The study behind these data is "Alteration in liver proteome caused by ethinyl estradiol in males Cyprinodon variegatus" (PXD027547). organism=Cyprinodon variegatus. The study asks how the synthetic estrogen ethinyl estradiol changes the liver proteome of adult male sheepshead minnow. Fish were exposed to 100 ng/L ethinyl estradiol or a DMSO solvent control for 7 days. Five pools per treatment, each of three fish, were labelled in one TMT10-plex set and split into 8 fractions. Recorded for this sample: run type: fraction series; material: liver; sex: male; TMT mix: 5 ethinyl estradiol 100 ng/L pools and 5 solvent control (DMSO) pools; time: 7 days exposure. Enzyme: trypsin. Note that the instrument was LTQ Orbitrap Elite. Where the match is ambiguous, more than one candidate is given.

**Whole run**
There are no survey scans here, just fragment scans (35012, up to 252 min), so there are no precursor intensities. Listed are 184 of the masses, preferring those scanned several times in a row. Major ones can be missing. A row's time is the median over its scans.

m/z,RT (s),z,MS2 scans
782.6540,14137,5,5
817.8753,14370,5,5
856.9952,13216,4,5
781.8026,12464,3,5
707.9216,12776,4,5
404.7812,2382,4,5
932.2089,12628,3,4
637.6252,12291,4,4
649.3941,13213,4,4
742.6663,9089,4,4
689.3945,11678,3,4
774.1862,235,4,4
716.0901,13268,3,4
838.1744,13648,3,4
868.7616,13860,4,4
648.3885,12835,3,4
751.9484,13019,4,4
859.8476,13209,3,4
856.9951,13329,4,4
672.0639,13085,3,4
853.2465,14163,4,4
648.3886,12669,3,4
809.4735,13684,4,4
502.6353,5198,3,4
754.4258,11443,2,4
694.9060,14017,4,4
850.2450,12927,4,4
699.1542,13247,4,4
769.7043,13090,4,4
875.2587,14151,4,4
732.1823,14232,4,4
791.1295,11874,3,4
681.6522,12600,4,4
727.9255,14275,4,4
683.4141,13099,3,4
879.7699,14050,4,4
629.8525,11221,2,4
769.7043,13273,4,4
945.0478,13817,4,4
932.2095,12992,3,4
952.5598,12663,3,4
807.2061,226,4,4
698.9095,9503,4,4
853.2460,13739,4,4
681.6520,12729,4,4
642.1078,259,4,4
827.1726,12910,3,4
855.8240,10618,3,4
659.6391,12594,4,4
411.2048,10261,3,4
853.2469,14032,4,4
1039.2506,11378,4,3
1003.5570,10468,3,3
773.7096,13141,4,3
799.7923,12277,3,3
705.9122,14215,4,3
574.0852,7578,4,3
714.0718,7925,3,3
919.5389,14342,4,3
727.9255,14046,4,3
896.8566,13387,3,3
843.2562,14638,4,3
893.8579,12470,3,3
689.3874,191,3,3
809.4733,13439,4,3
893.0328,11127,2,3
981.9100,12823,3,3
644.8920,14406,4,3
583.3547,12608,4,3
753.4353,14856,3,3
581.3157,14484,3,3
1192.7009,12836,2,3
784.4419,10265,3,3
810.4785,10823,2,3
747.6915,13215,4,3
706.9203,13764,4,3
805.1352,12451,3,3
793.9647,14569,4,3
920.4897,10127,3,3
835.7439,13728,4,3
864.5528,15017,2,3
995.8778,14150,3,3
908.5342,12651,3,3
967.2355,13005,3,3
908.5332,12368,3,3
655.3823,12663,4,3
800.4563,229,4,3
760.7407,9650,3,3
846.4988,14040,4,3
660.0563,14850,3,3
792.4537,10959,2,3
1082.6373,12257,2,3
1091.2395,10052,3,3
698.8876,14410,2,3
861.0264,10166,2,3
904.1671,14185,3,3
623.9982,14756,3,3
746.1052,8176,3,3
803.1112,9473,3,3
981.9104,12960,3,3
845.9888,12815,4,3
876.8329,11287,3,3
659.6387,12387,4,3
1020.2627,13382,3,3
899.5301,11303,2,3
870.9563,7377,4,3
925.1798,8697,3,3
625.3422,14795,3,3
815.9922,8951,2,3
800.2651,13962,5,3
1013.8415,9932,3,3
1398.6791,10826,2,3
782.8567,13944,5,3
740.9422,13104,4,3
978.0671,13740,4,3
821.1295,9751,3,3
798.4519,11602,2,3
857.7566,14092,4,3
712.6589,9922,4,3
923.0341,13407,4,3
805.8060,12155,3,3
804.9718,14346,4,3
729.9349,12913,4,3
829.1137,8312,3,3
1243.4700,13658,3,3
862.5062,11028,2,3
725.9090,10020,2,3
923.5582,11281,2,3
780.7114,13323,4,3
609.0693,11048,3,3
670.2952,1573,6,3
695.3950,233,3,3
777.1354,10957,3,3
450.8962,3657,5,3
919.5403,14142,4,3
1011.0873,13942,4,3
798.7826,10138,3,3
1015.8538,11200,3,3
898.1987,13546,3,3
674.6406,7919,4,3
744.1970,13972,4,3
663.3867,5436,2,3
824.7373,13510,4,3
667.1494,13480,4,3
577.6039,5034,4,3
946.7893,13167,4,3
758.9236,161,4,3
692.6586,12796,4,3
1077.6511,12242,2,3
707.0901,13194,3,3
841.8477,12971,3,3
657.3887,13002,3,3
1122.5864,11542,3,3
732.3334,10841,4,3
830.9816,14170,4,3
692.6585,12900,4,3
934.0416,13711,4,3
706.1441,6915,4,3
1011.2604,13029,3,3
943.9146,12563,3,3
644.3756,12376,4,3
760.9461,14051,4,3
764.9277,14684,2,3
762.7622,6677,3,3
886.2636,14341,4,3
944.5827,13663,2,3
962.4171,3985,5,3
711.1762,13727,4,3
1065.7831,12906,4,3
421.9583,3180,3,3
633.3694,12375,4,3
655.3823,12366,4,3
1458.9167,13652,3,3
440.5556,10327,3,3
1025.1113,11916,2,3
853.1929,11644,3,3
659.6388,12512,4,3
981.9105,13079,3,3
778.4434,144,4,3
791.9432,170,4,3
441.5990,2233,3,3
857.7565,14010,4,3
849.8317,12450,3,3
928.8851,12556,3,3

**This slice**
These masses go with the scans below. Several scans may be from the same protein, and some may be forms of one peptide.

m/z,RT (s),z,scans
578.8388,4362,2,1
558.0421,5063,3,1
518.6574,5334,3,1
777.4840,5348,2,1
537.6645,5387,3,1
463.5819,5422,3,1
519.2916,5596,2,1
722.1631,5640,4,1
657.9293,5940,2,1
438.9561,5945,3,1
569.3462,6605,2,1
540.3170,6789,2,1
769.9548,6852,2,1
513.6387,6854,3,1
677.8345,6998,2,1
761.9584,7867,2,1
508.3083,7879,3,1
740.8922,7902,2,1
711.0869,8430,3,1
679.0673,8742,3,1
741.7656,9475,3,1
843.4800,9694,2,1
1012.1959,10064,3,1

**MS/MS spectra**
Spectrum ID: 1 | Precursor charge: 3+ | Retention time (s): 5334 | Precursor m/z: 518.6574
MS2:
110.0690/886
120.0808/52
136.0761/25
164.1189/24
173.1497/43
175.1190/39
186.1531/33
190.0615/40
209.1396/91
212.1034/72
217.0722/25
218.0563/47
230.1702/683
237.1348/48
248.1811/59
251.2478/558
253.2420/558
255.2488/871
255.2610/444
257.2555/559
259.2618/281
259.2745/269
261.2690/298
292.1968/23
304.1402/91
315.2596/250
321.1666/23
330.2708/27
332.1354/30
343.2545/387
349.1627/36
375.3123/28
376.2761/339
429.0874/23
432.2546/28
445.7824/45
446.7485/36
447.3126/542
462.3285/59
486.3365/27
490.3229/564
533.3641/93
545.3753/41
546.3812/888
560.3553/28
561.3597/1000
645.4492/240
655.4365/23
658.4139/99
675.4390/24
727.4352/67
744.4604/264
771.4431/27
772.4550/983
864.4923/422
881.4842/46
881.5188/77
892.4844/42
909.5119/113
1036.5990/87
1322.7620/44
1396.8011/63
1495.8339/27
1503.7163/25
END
Possible sequences:
#1 [+229.1629]-IFAPNHVVAK[+229.1629] [firm]
Peaks accounted for:
ion	m/z
y1	376.2761
y2	447.3126
y3	546.3812
y4	645.4492
b1	343.2545
b2	490.3229
b3	561.3597
b4	658.4139
b5	772.4550
b6	909.5119
b6-NH3	892.4844
b6-NH3^2	446.7485
a1	315.2596
a2	462.3285
a3	533.3641
a5	744.4604
a6	881.5188
int(HV-CO)	209.1396
int(PN)	212.1034
int(HV)	237.1348
int(PNH)	349.1627
immonium H	110.0690
immonium F	120.0808
tag ion	230.1702

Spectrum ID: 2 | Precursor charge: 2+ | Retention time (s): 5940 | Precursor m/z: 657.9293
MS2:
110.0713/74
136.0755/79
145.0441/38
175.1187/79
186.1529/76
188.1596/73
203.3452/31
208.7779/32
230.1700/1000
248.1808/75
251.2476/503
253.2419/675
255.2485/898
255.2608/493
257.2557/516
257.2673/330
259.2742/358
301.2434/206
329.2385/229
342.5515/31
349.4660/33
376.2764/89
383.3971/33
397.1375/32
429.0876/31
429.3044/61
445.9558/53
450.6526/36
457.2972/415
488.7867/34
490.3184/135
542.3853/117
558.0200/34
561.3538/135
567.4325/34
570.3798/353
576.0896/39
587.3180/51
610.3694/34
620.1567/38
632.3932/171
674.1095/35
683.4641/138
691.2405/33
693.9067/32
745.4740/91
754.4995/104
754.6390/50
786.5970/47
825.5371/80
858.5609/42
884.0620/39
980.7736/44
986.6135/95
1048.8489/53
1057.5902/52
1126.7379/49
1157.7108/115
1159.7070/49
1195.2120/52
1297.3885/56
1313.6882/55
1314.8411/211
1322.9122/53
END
Possible sequences:
#1 [+229.1629]-VQLIAANK[+229.1629] [firm]
Peaks accounted for:
ion	m/z
y1	376.2764
y2	490.3184
y3	561.3538
y4	632.3932
y5	745.4740
y6	858.5609
y7	986.6135
b1	329.2385
b2	457.2972
b3	570.3798
b4	683.4641
b5	754.4995
b6	825.5371
a1	301.2434
a2	429.3044
a3	542.3853
prec	1314.8411
tag ion	230.1700

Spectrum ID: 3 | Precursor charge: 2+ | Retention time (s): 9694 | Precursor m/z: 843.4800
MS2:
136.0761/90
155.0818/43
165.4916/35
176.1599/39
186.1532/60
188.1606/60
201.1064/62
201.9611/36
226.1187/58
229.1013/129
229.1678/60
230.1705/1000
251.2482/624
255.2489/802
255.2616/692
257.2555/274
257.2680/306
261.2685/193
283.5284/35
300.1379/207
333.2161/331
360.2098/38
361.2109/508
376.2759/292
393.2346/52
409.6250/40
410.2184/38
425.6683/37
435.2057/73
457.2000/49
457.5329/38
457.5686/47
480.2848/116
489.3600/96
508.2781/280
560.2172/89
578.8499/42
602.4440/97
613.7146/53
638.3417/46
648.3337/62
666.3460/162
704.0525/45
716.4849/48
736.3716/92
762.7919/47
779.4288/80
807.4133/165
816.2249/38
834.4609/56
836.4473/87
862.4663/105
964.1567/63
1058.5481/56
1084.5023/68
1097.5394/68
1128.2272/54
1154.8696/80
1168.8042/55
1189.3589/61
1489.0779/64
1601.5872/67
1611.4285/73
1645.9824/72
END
Possible sequences:
#1 [+229.1629]-MFPMAYNLIK[+229.1629] [firm]
Peaks accounted for:
ion	m/z
y1	376.2759
y2	489.3600
y3	602.4440
y4	716.4849
b1	361.2109
b2	508.2781
b4	736.3716
b5	807.4133
a1	333.2161
a2	480.2848
int(PMA)	300.1379
immonium Y	136.0761
tag ion	230.1705

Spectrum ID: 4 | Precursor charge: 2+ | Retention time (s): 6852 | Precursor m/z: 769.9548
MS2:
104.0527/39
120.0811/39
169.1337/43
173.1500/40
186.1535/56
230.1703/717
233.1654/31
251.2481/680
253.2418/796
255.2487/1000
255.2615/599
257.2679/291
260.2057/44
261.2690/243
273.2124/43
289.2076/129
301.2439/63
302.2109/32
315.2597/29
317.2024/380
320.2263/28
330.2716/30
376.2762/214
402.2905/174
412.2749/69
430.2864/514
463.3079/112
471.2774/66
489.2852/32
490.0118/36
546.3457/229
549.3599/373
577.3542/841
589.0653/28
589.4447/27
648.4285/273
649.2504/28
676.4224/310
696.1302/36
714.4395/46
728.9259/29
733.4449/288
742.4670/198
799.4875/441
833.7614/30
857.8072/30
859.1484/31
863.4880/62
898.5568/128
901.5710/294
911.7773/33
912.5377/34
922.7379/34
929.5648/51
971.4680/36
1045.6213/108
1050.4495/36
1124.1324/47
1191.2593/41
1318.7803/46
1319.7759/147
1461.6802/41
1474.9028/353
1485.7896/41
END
Possible sequences:
#1 [+229.1629]-SLFVGPVM[+15.9949]SK[+229.1629] [firm]
Peaks accounted for:
ion	m/z
y1	376.2762
y2	463.3079
y6	863.4880
b1	317.2024
b2	430.2864
b3	577.3542
b4	676.4224
b5	733.4449
b7	929.5648
y3-CH4SO	546.3457
y5-CH4SO	742.4670
y6-CH4SO	799.4875
y7-CH4SO	898.5568
y8-CH4SO	1045.6213
b2-H2O	412.2749
a1	289.2076
a2	402.2905
a3	549.3599
a4	648.4285
a7	901.5710
immonium M	104.0527
immonium F	120.0811
tag ion	230.1703

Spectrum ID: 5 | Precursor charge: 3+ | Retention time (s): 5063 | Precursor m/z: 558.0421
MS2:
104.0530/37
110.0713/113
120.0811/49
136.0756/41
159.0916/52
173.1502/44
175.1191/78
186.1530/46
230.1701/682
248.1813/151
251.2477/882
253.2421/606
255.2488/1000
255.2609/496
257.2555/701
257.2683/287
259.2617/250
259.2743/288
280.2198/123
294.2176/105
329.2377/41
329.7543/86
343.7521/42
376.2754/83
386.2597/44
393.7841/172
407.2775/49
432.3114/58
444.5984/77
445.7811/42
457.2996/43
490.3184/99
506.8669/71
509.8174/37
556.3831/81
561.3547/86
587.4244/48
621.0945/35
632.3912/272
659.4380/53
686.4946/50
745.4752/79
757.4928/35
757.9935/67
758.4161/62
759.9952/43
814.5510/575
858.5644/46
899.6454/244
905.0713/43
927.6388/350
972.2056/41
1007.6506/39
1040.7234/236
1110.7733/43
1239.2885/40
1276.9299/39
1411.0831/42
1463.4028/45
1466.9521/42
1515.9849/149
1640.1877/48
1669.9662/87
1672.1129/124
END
Against scan 2, the neutral mass is about 357.26 Da heavier. Shared peaks include that scan's y1, y2, y3, y4, y5 and y6. Shifted by that mass: that scan's b1 to 686.4946 (b2 here), b2 to 814.5510 (b3 here), b3 to 927.6388 (b4 here), b4 to 1040.7234 (b5 here).
Possible sequences:
#1 [+229.1629]-K[+229.1629]VQLIAANK[+229.1629] [firm]
Peaks accounted for:
ion	m/z
y1	376.2754
y2	490.3184
y3	561.3547
y4	632.3912
y5	745.4752
y6	858.5644
b1	587.4244
b1^2	294.2176
b2	686.4946
b2^2	343.7521
b3	814.5510
b4	927.6388
b5	1040.7234
b6^2	556.3831
a4	899.6454
prec	1672.1129
tag ion	230.1701

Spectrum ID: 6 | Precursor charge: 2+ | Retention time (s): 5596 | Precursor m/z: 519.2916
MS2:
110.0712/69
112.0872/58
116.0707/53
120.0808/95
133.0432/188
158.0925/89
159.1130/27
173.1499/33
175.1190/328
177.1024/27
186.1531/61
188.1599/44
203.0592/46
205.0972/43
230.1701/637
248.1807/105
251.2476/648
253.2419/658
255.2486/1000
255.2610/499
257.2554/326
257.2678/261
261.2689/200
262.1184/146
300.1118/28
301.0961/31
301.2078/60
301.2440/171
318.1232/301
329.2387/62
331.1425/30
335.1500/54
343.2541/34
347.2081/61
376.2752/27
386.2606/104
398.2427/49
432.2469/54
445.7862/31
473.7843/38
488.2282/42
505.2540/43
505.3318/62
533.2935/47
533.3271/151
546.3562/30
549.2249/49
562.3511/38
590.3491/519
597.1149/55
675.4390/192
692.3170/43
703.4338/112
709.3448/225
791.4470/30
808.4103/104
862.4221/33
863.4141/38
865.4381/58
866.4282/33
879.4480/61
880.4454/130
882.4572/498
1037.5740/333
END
Possible sequences:
#1 [+229.1629]-VGFGLC[+57.0215]R [firm]
Peaks accounted for:
ion	m/z
y1	175.1190
y2	335.1500
y4	505.2540
y6	709.3448
b1	329.2387
b2	386.2606
b3	533.3271
b4	590.3491
b5	703.4338
y1-NH3	158.0925
y2-NH3	318.1232
y4-NH3	488.2282
y6-NH3	692.3170
a1	301.2440
a3	505.3318
a4	562.3511
a5	675.4390
prec	1037.5740
int(GFG)	262.1184
int(GLC[+57.0215])	331.1425
immonium R-NH3	112.0872
immonium F	120.0808
immonium C(cam)	133.0432
tag ion	230.1701

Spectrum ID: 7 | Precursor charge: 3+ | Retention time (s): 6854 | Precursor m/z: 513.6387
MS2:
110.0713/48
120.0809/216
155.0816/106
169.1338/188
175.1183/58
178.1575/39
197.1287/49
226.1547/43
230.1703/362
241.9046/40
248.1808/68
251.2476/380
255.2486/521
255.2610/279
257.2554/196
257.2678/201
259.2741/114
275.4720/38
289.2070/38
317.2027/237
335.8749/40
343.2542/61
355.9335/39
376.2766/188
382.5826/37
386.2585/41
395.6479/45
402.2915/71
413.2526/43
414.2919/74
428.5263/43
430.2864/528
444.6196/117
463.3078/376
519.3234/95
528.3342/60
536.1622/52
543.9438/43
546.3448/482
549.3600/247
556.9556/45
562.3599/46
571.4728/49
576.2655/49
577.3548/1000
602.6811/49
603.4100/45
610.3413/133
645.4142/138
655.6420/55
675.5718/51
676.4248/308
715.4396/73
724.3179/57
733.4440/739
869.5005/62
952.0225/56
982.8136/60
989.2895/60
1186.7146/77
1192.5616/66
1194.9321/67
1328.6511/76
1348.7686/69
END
The same neutral mass as scan 4, at another charge and at about the same time. Shared peaks include scan 4's b1, b2, b3, b4, b5, y1 and y2.
Possible sequences:
#1 [+229.1629]-SLFVGPVM[+15.9949]SK[+229.1629] [firm]
Peaks accounted for:
ion	m/z
y1	376.2766
y2	463.3078
y3	610.3413
b1	317.2027
b2	430.2864
b3	577.3548
b4	676.4248
b5	733.4440
y3-CH4SO	546.3448
y4-CH4SO	645.4142
b5-H2O	715.4396
a1	289.2070
a2	402.2915
a3	549.3600
int(GP)	155.0816
int(PV-CO)	169.1338
int(PV)	197.1287
immonium F	120.0809
tag ion	230.1703

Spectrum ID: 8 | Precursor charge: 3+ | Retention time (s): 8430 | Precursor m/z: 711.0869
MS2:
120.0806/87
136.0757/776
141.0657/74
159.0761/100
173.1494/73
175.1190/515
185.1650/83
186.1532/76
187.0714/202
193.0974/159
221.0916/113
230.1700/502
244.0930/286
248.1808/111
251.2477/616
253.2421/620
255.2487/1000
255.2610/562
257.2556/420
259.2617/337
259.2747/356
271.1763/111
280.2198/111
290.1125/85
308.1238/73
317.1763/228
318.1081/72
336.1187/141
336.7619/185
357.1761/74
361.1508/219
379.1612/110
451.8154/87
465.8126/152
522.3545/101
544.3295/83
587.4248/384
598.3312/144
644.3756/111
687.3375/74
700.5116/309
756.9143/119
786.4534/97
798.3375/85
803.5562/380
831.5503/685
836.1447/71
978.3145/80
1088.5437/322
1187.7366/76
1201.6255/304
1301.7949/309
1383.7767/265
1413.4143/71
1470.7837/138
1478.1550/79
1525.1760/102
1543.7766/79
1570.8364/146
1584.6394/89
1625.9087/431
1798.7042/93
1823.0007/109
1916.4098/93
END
Possible sequences:
#1 [+229.1629]-K[+229.1629]IMVLGSNWQEVLR [firm]
Peaks accounted for:
ion	m/z
y1	175.1190
y5	644.3756
y9	1088.5437
y10	1201.6255
b1	587.4248
b2	700.5116
b3	831.5503
b4^2	465.8126
b5^2	522.3545
b8	1301.7949
y2-NH3	271.1763
a3	803.5562
int(QEV)	357.1761
tag ion	230.1700

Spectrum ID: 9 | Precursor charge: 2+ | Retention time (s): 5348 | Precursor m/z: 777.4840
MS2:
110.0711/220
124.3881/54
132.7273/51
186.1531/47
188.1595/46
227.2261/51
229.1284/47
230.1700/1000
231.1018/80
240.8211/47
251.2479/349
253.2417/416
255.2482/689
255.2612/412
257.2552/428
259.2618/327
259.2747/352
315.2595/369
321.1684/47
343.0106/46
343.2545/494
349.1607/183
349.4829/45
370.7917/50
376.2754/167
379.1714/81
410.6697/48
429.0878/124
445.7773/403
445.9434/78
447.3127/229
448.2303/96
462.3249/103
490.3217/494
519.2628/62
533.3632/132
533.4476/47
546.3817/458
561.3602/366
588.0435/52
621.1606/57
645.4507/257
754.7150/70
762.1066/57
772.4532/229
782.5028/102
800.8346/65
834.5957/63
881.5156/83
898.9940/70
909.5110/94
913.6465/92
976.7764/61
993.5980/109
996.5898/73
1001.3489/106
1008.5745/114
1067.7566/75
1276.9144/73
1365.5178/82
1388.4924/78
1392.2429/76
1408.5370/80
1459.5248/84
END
Same neutral mass as scan 1, in a different charge state and at about the same time. Shared peaks include scan 1's b2, b3, b5, b6, y1, y2, y3 and y4.
Possible sequences:
#1 [+229.1629]-IFAPNHVVAK[+229.1629] [firm]
Peaks accounted for:
ion	m/z
y1	376.2754
y2	447.3127
y3	546.3817
y4	645.4507
y5	782.5028
y7	993.5980
b1	343.2545
b2	490.3217
b3	561.3602
b5	772.4532
b6	909.5110
b7	1008.5745
a1	315.2595
a2	462.3249
a3	533.3632
a6	881.5156
int(PNH)	349.1607
int(PNHV)	448.2303
immonium H	110.0711
tag ion	230.1700

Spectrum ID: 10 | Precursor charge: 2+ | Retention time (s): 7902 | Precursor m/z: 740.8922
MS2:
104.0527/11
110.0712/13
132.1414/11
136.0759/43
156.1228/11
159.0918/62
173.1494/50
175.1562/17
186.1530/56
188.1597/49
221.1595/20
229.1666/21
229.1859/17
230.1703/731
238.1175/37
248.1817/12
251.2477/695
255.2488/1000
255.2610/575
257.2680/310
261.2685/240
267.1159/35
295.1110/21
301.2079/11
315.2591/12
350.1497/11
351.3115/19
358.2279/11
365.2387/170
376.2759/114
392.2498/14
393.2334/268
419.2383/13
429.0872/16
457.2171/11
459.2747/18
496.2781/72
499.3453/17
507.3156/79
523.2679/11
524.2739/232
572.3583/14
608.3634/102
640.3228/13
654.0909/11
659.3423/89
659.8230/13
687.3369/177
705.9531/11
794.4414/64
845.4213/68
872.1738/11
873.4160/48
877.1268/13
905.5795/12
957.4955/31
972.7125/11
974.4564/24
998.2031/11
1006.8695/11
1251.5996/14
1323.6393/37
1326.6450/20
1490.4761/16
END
Possible sequences:
#1 [+229.1629]-YMYWTMK[+229.1629] [firm]
Peaks accounted for:
ion	m/z
y1	376.2759
y2	507.3156
y3	608.3634
y4	794.4414
b1	393.2334
b2	524.2739
b3	687.3369
b4	873.4160
b5	974.4564
a1	365.2387
a2	496.2781
a3	659.3423
a4	845.4213
immonium M	104.0527
immonium Y	136.0759
immonium W	159.0918
tag ion	230.1703

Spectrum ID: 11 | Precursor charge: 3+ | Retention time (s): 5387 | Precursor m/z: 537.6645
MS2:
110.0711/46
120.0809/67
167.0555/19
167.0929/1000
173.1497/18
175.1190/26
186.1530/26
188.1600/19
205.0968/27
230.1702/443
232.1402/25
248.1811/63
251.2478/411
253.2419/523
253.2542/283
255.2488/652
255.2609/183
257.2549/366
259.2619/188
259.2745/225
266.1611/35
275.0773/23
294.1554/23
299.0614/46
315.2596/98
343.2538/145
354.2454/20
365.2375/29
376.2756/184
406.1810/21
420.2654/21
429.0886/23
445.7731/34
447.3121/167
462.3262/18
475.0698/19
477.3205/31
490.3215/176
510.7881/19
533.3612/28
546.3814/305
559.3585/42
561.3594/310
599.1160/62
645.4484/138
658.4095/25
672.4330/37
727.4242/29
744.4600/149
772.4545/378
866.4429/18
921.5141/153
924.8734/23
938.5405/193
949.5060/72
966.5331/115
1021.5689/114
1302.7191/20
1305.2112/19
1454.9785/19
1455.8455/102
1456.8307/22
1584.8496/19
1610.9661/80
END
Against scan 9, the neutral mass is about 57.02 Da heavier. Recurring here: that scan's b1, b2, b3, b5, y1, y2, y3 and y4. Shifted by that mass: that scan's b6 to 966.5331.
Possible sequences:
#1 [+229.1629]-IFAPNH[+57.0215]VVAK[+229.1629] [good]
Peaks accounted for:
ion	m/z
y1	376.2756
y2	447.3121
y3	546.3814
y4	645.4484
y5^2	420.2654
b1	343.2538
b2	490.3215
b3	561.3594
b4	658.4095
b5	772.4545
b6	966.5331
b6-NH3	949.5060
a1	315.2596
a2	462.3262
a3	533.3612
a5	744.4600
a6	938.5405
prec	1610.9661
int(PNH[+57.0215])	406.1810
immonium H	110.0711
immonium F	120.0809
tag ion	230.1702

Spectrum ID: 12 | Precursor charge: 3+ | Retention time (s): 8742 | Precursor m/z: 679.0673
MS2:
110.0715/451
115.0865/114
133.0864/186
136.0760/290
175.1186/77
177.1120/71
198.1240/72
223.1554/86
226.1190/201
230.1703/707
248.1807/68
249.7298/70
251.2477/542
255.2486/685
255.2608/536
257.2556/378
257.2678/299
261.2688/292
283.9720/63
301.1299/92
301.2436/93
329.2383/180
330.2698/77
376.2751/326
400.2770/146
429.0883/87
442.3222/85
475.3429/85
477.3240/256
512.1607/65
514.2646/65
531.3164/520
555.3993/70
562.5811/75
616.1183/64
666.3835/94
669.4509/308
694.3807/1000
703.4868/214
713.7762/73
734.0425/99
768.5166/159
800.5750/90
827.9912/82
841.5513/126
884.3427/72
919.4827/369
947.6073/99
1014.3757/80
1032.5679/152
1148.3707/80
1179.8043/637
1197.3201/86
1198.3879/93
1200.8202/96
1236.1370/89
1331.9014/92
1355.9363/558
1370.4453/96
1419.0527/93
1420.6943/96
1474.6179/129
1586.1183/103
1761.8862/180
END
Possible sequences:
#1 [+229.1629]-GLMYPQIYHILTK[+229.1629] [firm]
Peaks accounted for:
ion	m/z
y1	376.2751
y2	477.3240
y4	703.4868
b2	400.2770
b3	531.3164
b4	694.3807
b6	919.4827
b7	1032.5679
a4	666.3835
immonium H	110.0715
immonium Y	136.0760
tag ion	230.1703

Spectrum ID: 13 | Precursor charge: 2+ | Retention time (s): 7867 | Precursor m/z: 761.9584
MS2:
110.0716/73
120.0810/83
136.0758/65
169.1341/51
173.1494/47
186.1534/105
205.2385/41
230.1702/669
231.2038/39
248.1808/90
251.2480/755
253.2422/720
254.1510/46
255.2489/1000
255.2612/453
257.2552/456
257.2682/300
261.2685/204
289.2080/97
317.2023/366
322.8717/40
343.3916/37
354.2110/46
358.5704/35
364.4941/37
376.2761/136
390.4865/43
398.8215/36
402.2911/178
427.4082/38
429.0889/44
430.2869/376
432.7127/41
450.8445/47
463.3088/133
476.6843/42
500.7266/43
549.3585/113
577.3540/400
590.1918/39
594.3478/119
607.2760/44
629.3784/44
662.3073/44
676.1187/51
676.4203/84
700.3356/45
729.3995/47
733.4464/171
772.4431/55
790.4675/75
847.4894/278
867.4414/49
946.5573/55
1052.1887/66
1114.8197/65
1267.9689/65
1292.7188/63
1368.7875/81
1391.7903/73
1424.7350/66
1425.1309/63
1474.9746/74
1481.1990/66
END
Against scan 7, the neutral mass is about 15.99 Da lighter. The peaks in common include that scan's b1, b2, b3, b4, b5, y1 and y2. Shifted by that mass: that scan's y3 to 594.3478.
Possible sequences:
#1 [+229.1629]-SLFVGPVMSK[+229.1629] [firm]
Peaks accounted for:
ion	m/z
y1	376.2761
y2	463.3088
y3	594.3478
y5	790.4675
y6	847.4894
y7	946.5573
b1	317.2023
b2	430.2869
b3	577.3540
b4	676.4203
b5	733.4464
a1	289.2080
a2	402.2911
a3	549.3585
int(VGP)	254.1510
immonium F	120.0810
tag ion	230.1702

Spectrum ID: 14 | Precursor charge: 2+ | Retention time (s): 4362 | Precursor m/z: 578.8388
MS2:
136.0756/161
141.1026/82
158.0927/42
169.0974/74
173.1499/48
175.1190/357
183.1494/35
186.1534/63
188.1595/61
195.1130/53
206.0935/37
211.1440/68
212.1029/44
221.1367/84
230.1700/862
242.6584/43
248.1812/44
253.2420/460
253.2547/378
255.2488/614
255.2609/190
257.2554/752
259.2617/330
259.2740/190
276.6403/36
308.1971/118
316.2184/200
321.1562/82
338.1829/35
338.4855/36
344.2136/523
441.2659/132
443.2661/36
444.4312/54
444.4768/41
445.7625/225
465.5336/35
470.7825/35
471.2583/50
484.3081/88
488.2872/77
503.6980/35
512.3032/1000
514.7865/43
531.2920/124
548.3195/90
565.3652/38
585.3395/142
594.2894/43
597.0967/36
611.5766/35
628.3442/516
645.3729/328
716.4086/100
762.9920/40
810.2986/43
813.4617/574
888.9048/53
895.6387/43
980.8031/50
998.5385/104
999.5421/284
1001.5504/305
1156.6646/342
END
Possible sequences:
#1 [+229.1629]-NPAPPLYR [firm]
Peaks accounted for:
ion	m/z
y1	175.1190
y2	338.1829
y4	548.3195
y5	645.3729
y6	716.4086
y7	813.4617
b1	344.2136
b2	441.2659
b3	512.3032
y1-NH3	158.0927
y2-NH3	321.1562
y4-NH3	531.2920
y5-NH3	628.3442
a1	316.2184
a3	484.3081
prec	1156.6646
int(PPL)	308.1971
int(PPLY)	471.2583
immonium Y	136.0756
tag ion	230.1700

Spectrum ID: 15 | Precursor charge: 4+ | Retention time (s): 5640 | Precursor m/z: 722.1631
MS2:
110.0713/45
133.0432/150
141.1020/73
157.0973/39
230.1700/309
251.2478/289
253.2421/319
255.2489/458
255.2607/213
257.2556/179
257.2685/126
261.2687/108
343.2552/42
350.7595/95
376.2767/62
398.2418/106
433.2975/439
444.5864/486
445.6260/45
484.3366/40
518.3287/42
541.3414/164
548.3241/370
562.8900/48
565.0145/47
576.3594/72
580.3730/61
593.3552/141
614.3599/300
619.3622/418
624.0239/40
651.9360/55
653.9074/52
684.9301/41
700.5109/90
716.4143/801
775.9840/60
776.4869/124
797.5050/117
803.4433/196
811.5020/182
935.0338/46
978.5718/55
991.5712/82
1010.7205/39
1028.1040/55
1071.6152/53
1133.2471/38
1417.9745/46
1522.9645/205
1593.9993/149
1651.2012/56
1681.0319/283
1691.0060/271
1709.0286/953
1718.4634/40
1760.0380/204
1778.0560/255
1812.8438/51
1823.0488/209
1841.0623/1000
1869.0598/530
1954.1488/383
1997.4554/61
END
Possible sequences:
#1 [+229.1629]-LK[+229.1629]PAVRPVC[+57.0215]AASC[+57.0215]LTSPADGK[+229.1629] [firm]
Peaks accounted for:
ion	m/z
y1	376.2767
y2	433.2975
y3	548.3241
y4	619.3622
y5	716.4143
y6	803.4433
b1	343.2552
b2	700.5109
b2^2	350.7595
b5^2	484.3366
b10^2	775.9840
b11^2	811.5020
b11^3	541.3414
b12	1709.0286
b13	1869.0598
b13^2	935.0338
b14^2	991.5712
b8-NH3^2	651.9360
b12-H2O	1691.0060
a12	1681.0319
a13	1841.0623
immonium C(cam)	133.0432
tag ion	230.1700

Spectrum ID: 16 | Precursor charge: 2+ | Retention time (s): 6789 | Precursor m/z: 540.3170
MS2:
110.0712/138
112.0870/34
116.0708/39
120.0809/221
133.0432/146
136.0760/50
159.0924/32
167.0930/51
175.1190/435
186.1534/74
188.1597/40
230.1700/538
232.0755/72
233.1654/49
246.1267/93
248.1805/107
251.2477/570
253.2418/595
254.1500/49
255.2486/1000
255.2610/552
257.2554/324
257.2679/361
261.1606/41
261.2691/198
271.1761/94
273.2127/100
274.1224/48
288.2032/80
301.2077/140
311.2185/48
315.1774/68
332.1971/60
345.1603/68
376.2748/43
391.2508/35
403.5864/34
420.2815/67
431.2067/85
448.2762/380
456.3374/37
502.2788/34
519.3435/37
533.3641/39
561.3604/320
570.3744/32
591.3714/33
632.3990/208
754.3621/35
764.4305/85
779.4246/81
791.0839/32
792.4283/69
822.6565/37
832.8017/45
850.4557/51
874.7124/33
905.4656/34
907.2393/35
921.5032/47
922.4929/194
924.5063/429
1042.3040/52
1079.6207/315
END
Possible sequences:
#1 [+229.1629]-AFLAC[+57.0215]LR [firm]
Peaks accounted for:
ion	m/z
y1	175.1190
y2	288.2032
y6	779.4246
b1	301.2077
b2	448.2762
b3	561.3604
b4	632.3990
b5	792.4283
y2-NH3	271.1761
y3-NH3	431.2067
a1	273.2127
a2	420.2815
a3	533.3641
a5	764.4305
prec	1079.6207
int(FLA)	332.1971
int(LAC[+57.0215])	345.1603
immonium R-NH3	112.0870
immonium F	120.0809
immonium C(cam)	133.0432
tag ion	230.1700

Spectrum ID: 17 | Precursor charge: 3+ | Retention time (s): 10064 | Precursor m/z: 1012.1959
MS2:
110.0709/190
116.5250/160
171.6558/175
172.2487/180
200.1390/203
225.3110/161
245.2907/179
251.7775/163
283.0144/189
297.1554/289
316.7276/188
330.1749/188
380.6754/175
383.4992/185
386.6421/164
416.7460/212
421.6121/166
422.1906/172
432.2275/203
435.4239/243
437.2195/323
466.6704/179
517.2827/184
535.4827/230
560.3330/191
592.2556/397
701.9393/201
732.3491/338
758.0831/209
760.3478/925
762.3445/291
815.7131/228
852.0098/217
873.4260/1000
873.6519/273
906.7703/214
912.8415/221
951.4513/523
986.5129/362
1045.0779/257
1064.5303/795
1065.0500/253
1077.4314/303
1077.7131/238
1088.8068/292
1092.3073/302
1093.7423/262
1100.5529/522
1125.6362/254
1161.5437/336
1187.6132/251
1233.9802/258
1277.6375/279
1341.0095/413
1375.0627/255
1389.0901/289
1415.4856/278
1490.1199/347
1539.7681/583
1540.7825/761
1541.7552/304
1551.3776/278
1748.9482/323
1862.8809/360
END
Possible sequences:
#1 [+229.1629]-SDC[+57.0215]PALLNPAQVPQHLLLMC[+57.0215]C[+57.0215]VLR [good]
Peaks accounted for:
ion	m/z
y7	951.4513
y8	1064.5303
y12	1539.7681
b2	432.2275
b3	592.2556
b5	760.3478
b6	873.4260
b7	986.5129
b8	1100.5529
a5	732.3491
int(PAQ)	297.1554
immonium H	110.0709
y12 iso1	1540.7825

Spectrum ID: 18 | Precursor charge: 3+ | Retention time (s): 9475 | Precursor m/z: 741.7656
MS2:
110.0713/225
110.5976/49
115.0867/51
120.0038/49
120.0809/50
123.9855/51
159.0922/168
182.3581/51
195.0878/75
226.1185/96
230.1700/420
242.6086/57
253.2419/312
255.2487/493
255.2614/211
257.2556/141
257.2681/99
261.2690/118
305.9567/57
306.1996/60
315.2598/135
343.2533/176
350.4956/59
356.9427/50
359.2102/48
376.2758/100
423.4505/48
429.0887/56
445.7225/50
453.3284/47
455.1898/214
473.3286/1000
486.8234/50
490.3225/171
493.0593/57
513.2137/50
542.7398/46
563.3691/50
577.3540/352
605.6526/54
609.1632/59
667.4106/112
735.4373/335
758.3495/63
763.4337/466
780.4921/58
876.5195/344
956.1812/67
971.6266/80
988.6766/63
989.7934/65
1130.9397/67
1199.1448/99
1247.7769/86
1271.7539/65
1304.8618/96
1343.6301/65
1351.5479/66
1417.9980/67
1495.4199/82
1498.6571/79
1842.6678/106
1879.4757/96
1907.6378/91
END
Possible sequences:
#1 [+229.1629]-IFSWIPQNDLLGHPK[+229.1629] [good]
Peaks accounted for:
ion	m/z
y1	376.2758
y2	473.3286
y4	667.4106
y5	780.4921
b1	343.2533
b2	490.3225
b3	577.3540
b4	763.4337
b5	876.5195
a1	315.2598
a4	735.4373
int(PQND)	455.1898
immonium H	110.0713
immonium F	120.0809
immonium W	159.0922
tag ion	230.1700

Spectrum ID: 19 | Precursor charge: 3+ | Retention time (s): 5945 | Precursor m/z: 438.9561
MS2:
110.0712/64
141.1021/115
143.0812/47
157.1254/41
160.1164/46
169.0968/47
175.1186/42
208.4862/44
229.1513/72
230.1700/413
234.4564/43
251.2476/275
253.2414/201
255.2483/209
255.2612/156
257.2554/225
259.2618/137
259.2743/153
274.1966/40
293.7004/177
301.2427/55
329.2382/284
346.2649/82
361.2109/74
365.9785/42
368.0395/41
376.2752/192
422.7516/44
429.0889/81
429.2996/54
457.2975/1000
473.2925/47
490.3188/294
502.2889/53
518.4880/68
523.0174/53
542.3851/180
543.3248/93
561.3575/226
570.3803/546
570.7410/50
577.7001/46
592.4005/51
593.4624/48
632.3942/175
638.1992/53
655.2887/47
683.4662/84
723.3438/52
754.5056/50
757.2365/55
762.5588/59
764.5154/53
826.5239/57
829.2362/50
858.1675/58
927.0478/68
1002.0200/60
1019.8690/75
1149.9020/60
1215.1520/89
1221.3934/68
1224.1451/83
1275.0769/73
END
Same neutral mass as scan 2, in a different charge state and at about the same time. Recurring here: scan 2's b2, b3, b4, b5, y1, y2, y3 and y4.
Possible sequences:
#1 [+229.1629]-VQLIAANK[+229.1629] [firm]
Peaks accounted for:
ion	m/z
y1	376.2752
y2	490.3188
y3	561.3575
y4	632.3942
b1	329.2382
b2	457.2975
b3	570.3803
b4	683.4662
b5	754.5056
y2-NH3	473.2925
a1	301.2427
a2	429.2996
a3	542.3851
int(AA)	143.0812
tag ion	230.1700

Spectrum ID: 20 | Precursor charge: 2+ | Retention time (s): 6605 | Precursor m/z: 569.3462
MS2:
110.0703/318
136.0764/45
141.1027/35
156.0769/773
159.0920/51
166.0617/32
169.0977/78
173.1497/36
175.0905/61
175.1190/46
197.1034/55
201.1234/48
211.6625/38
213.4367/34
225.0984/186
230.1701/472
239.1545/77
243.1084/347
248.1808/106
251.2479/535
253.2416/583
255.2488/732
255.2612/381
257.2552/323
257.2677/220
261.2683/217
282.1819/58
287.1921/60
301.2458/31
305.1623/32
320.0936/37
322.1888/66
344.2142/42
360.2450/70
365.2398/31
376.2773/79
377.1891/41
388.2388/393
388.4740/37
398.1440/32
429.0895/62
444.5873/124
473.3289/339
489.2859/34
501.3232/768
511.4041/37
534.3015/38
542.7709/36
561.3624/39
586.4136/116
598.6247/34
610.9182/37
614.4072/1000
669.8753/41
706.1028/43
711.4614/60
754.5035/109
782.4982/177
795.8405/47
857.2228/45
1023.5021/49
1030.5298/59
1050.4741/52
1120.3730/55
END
Possible sequences:
#1 [+229.1629]-GTILPALSH [firm]
Peaks accounted for:
ion	m/z
y1	156.0769
y2	243.1084
b1	287.1921
b2	388.2388
b3	501.3232
b4	614.4072
b5	711.4614
b6	782.4982
y2-H2O	225.0984
a2	360.2450
a3	473.3289
a4	586.4136
a6	754.5035
int(PA-CO)	141.1027
int(PA)	169.0977
int(LS)	201.1234
int(LPA)	282.1819
immonium H	110.0703
tag ion	230.1701

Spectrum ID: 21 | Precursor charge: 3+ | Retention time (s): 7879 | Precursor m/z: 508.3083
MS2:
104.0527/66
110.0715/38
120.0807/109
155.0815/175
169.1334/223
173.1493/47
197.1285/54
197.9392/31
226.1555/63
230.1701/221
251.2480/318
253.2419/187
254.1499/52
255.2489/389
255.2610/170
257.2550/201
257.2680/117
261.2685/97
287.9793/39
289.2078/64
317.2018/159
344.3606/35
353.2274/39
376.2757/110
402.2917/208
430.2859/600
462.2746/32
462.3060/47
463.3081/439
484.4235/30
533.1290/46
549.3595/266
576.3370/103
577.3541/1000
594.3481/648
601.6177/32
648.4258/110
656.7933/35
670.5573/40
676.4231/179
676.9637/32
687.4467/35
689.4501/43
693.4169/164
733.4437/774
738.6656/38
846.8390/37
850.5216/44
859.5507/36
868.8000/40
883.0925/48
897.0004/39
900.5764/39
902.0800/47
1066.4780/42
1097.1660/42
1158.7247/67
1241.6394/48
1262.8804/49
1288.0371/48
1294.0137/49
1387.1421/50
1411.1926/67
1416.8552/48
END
Same neutral mass as scan 13, at another charge and at about the same time. The peaks in common include that scan's b1, b2, b3, b4, b5, y1, y2 and y3.
Possible sequences:
#1 [+229.1629]-SLFVGPVMSK[+229.1629] [firm]
Peaks accounted for:
ion	m/z
y1	376.2757
y2	463.3081
y3	594.3481
y4	693.4169
b1	317.2018
b2	430.2859
b3	577.3541
b4	676.4231
b5	733.4437
y3-H2O	576.3370
a1	289.2078
a2	402.2917
a3	549.3595
a4	648.4258
int(GP)	155.0815
int(PV-CO)	169.1334
int(PV)	197.1285
int(VGP)	254.1499
immonium M	104.0527
immonium F	120.0807
tag ion	230.1701

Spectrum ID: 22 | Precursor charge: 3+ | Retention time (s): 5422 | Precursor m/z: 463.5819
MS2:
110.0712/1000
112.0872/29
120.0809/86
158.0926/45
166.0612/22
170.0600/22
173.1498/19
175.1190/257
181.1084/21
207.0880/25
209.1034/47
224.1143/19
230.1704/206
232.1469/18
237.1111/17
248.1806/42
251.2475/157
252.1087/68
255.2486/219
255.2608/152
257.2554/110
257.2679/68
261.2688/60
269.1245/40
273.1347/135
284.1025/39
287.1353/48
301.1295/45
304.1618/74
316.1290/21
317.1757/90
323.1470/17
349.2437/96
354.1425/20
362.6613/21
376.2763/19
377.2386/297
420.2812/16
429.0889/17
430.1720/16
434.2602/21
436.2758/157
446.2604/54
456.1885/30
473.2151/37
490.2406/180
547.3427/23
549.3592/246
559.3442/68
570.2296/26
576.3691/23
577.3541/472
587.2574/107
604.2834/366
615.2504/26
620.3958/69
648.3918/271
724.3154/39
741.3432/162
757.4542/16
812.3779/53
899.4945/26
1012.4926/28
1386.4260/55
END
Possible sequences:
#1 [+229.1629]-FSLAHNWER [firm]
Peaks accounted for:
ion	m/z
y1	175.1190
y2	304.1618
y3	490.2406
y4	604.2834
y5	741.3432
y6	812.3779
y8	1012.4926
b1	377.2386
b3	577.3541
b4	648.3918
b6	899.4945
y1-NH3	158.0926
y2-NH3	287.1353
y3-NH3	473.2151
y3-NH3^2	237.1111
y4-NH3	587.2574
y5-NH3	724.3154
y5-NH3^2	362.6613
b2-H2O	446.2604
b3-H2O	559.3442
a1	349.2437
a2	436.2758
a3	549.3592
a4	620.3958
int(AH-CO)	181.1084
int(AH)	209.1034
int(HN-CO)	224.1143
int(HN)	252.1087
int(NW-CO)	273.1347
int(NW)	301.1295
int(WE)	316.1290
int(AHN)	323.1470
int(NWE)	430.1720
immonium H	110.0712
immonium R-NH3	112.0872
immonium F	120.0809
tag ion	230.1704

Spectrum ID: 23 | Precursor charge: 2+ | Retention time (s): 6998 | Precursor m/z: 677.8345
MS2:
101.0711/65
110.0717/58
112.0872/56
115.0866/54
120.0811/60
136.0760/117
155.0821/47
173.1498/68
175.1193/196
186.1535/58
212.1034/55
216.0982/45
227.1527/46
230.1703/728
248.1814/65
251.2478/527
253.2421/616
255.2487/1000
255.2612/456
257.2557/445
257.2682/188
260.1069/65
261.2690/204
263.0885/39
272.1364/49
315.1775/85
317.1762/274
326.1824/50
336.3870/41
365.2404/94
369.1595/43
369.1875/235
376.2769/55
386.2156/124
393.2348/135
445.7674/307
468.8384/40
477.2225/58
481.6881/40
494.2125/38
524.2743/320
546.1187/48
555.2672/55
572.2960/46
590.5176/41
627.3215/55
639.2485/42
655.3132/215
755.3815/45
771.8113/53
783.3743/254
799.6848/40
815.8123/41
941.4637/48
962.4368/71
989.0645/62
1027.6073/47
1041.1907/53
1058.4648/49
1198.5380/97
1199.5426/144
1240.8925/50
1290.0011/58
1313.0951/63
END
Possible sequences:
#1 [+229.1629]-YMMQWPGGR [firm]
Peaks accounted for:
ion	m/z
y1	175.1193
y4	386.2156
y5	572.2960
y8	962.4368
b1	393.2348
b2	524.2743
b3	655.3132
b4	783.3743
y3-NH3	272.1364
y4-NH3	369.1875
y5-NH3	555.2672
a1	365.2404
a3	627.3215
a4	755.3815
int(PGG)	212.1034
immonium Q	101.0711
immonium R-NH3	112.0872
immonium Y	136.0760
tag ion	230.1703

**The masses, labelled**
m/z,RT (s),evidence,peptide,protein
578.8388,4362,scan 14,[+229.1629]-NPAPPLYR,60S ribosomal protein L18a (A0A3Q2DED9)
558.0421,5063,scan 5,[+229.1629]-K[+229.1629]VQLIAANK[+229.1629],60S ribosomal protein L18a (A0A3Q2DED9)
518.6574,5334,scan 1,[+229.1629]-IFAPNHVVAK[+229.1629],60S ribosomal protein L18a (A0A3Q2DED9)
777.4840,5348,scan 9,[+229.1629]-IFAPNHVVAK[+229.1629],60S ribosomal protein L18a (A0A3Q2DED9)
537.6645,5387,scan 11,[+229.1629]-IFAPNH[+57.0215]VVAK[+229.1629],60S ribosomal protein L18a (A0A3Q2DED9)
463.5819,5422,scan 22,[+229.1629]-FSLAHNWER,UDP-glucuronosyltransferase (A0A3Q2D3L8)
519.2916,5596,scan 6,[+229.1629]-VGFGLC[+57.0215]R,Fumarylacetoacetase (A0A3Q2CAJ6)
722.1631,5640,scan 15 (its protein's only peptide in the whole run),[+229.1629]-LK[+229.1629]PAVRPVC[+57.0215]AASC[+57.0215]LTSPADGK[+229.1629],PISD (rests on one peptide)
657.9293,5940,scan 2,[+229.1629]-VQLIAANK[+229.1629],60S ribosomal protein L18a (A0A3Q2DED9)
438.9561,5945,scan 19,[+229.1629]-VQLIAANK[+229.1629],60S ribosomal protein L18a (A0A3Q2DED9)
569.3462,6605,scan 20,[+229.1629]-GTILPALSH,Fumarylacetoacetase (A0A3Q2CAJ6)
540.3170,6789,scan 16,[+229.1629]-AFLAC[+57.0215]LR,Family with sequence similarity 120 member C (A0A3Q2CRZ1)
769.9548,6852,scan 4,[+229.1629]-SLFVGPVM[+15.9949]SK[+229.1629],Fumarylacetoacetase (A0A3Q2CAJ6)
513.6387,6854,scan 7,[+229.1629]-SLFVGPVM[+15.9949]SK[+229.1629],Fumarylacetoacetase (A0A3Q2CAJ6)
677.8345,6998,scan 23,[+229.1629]-YMMQWPGGR,Family with sequence similarity 120 member C (A0A3Q2CRZ1)
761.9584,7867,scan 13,[+229.1629]-SLFVGPVMSK[+229.1629],Fumarylacetoacetase (A0A3Q2CAJ6)
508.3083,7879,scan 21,[+229.1629]-SLFVGPVMSK[+229.1629],Fumarylacetoacetase (A0A3Q2CAJ6)
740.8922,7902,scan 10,[+229.1629]-YMYWTMK[+229.1629],Fumarylacetoacetase (A0A3Q2CAJ6)
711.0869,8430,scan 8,[+229.1629]-K[+229.1629]IMVLGSNWQEVLR,SEC14-like lipid binding 7 (A0A3Q2DXC8)
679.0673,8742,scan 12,[+229.1629]-GLMYPQIYHILTK[+229.1629],Family with sequence similarity 120 member C (A0A3Q2CRZ1)
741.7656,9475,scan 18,[+229.1629]-IFSWIPQNDLLGHPK[+229.1629],UDP-glucuronosyltransferase (A0A3Q2D3L8)
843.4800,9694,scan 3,[+229.1629]-MFPMAYNLIK[+229.1629],SEC14-like lipid binding 7 (A0A3Q2DXC8)
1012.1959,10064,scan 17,[+229.1629]-SDC[+57.0215]PALLNPAQVPQHLLLMC[+57.0215]C[+57.0215]VLR,Family with sequence similarity 120 member C (A0A3Q2CRZ1)

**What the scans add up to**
- Scans 1, 2, 5, 9, 11, 14 and 19: 4 peptides of 60S ribosomal protein L18a (A0A3Q2DED9). These scans cover residues 22-29, 32-41 and 128-136 of its 176 residues.
- Scans 3 and 8: 2 peptides of SEC14-like lipid binding 7 (A0A3Q2DXC8). These scans cover residues 124-133 and 143-156 of its 293 residues.
- Scans 4, 6, 7, 10, 13, 20 and 21: 4 peptides of Fumarylacetoacetase (A0A3Q2CAJ6). These scans cover residues 62-71, 221-227 and 279-294 of its 294 residues.
- Scans 12, 16, 17 and 23: 4 peptides of Family with sequence similarity 120 member C (A0A3Q2CRZ1). These scans cover residues 546-558 and 669-708 of its 1033 residues.
- Scans 18 and 22: 2 peptides of UDP-glucuronosyltransferase (A0A3Q2D3L8). These scans cover residues 173-181 and 352-366 of its 529 residues.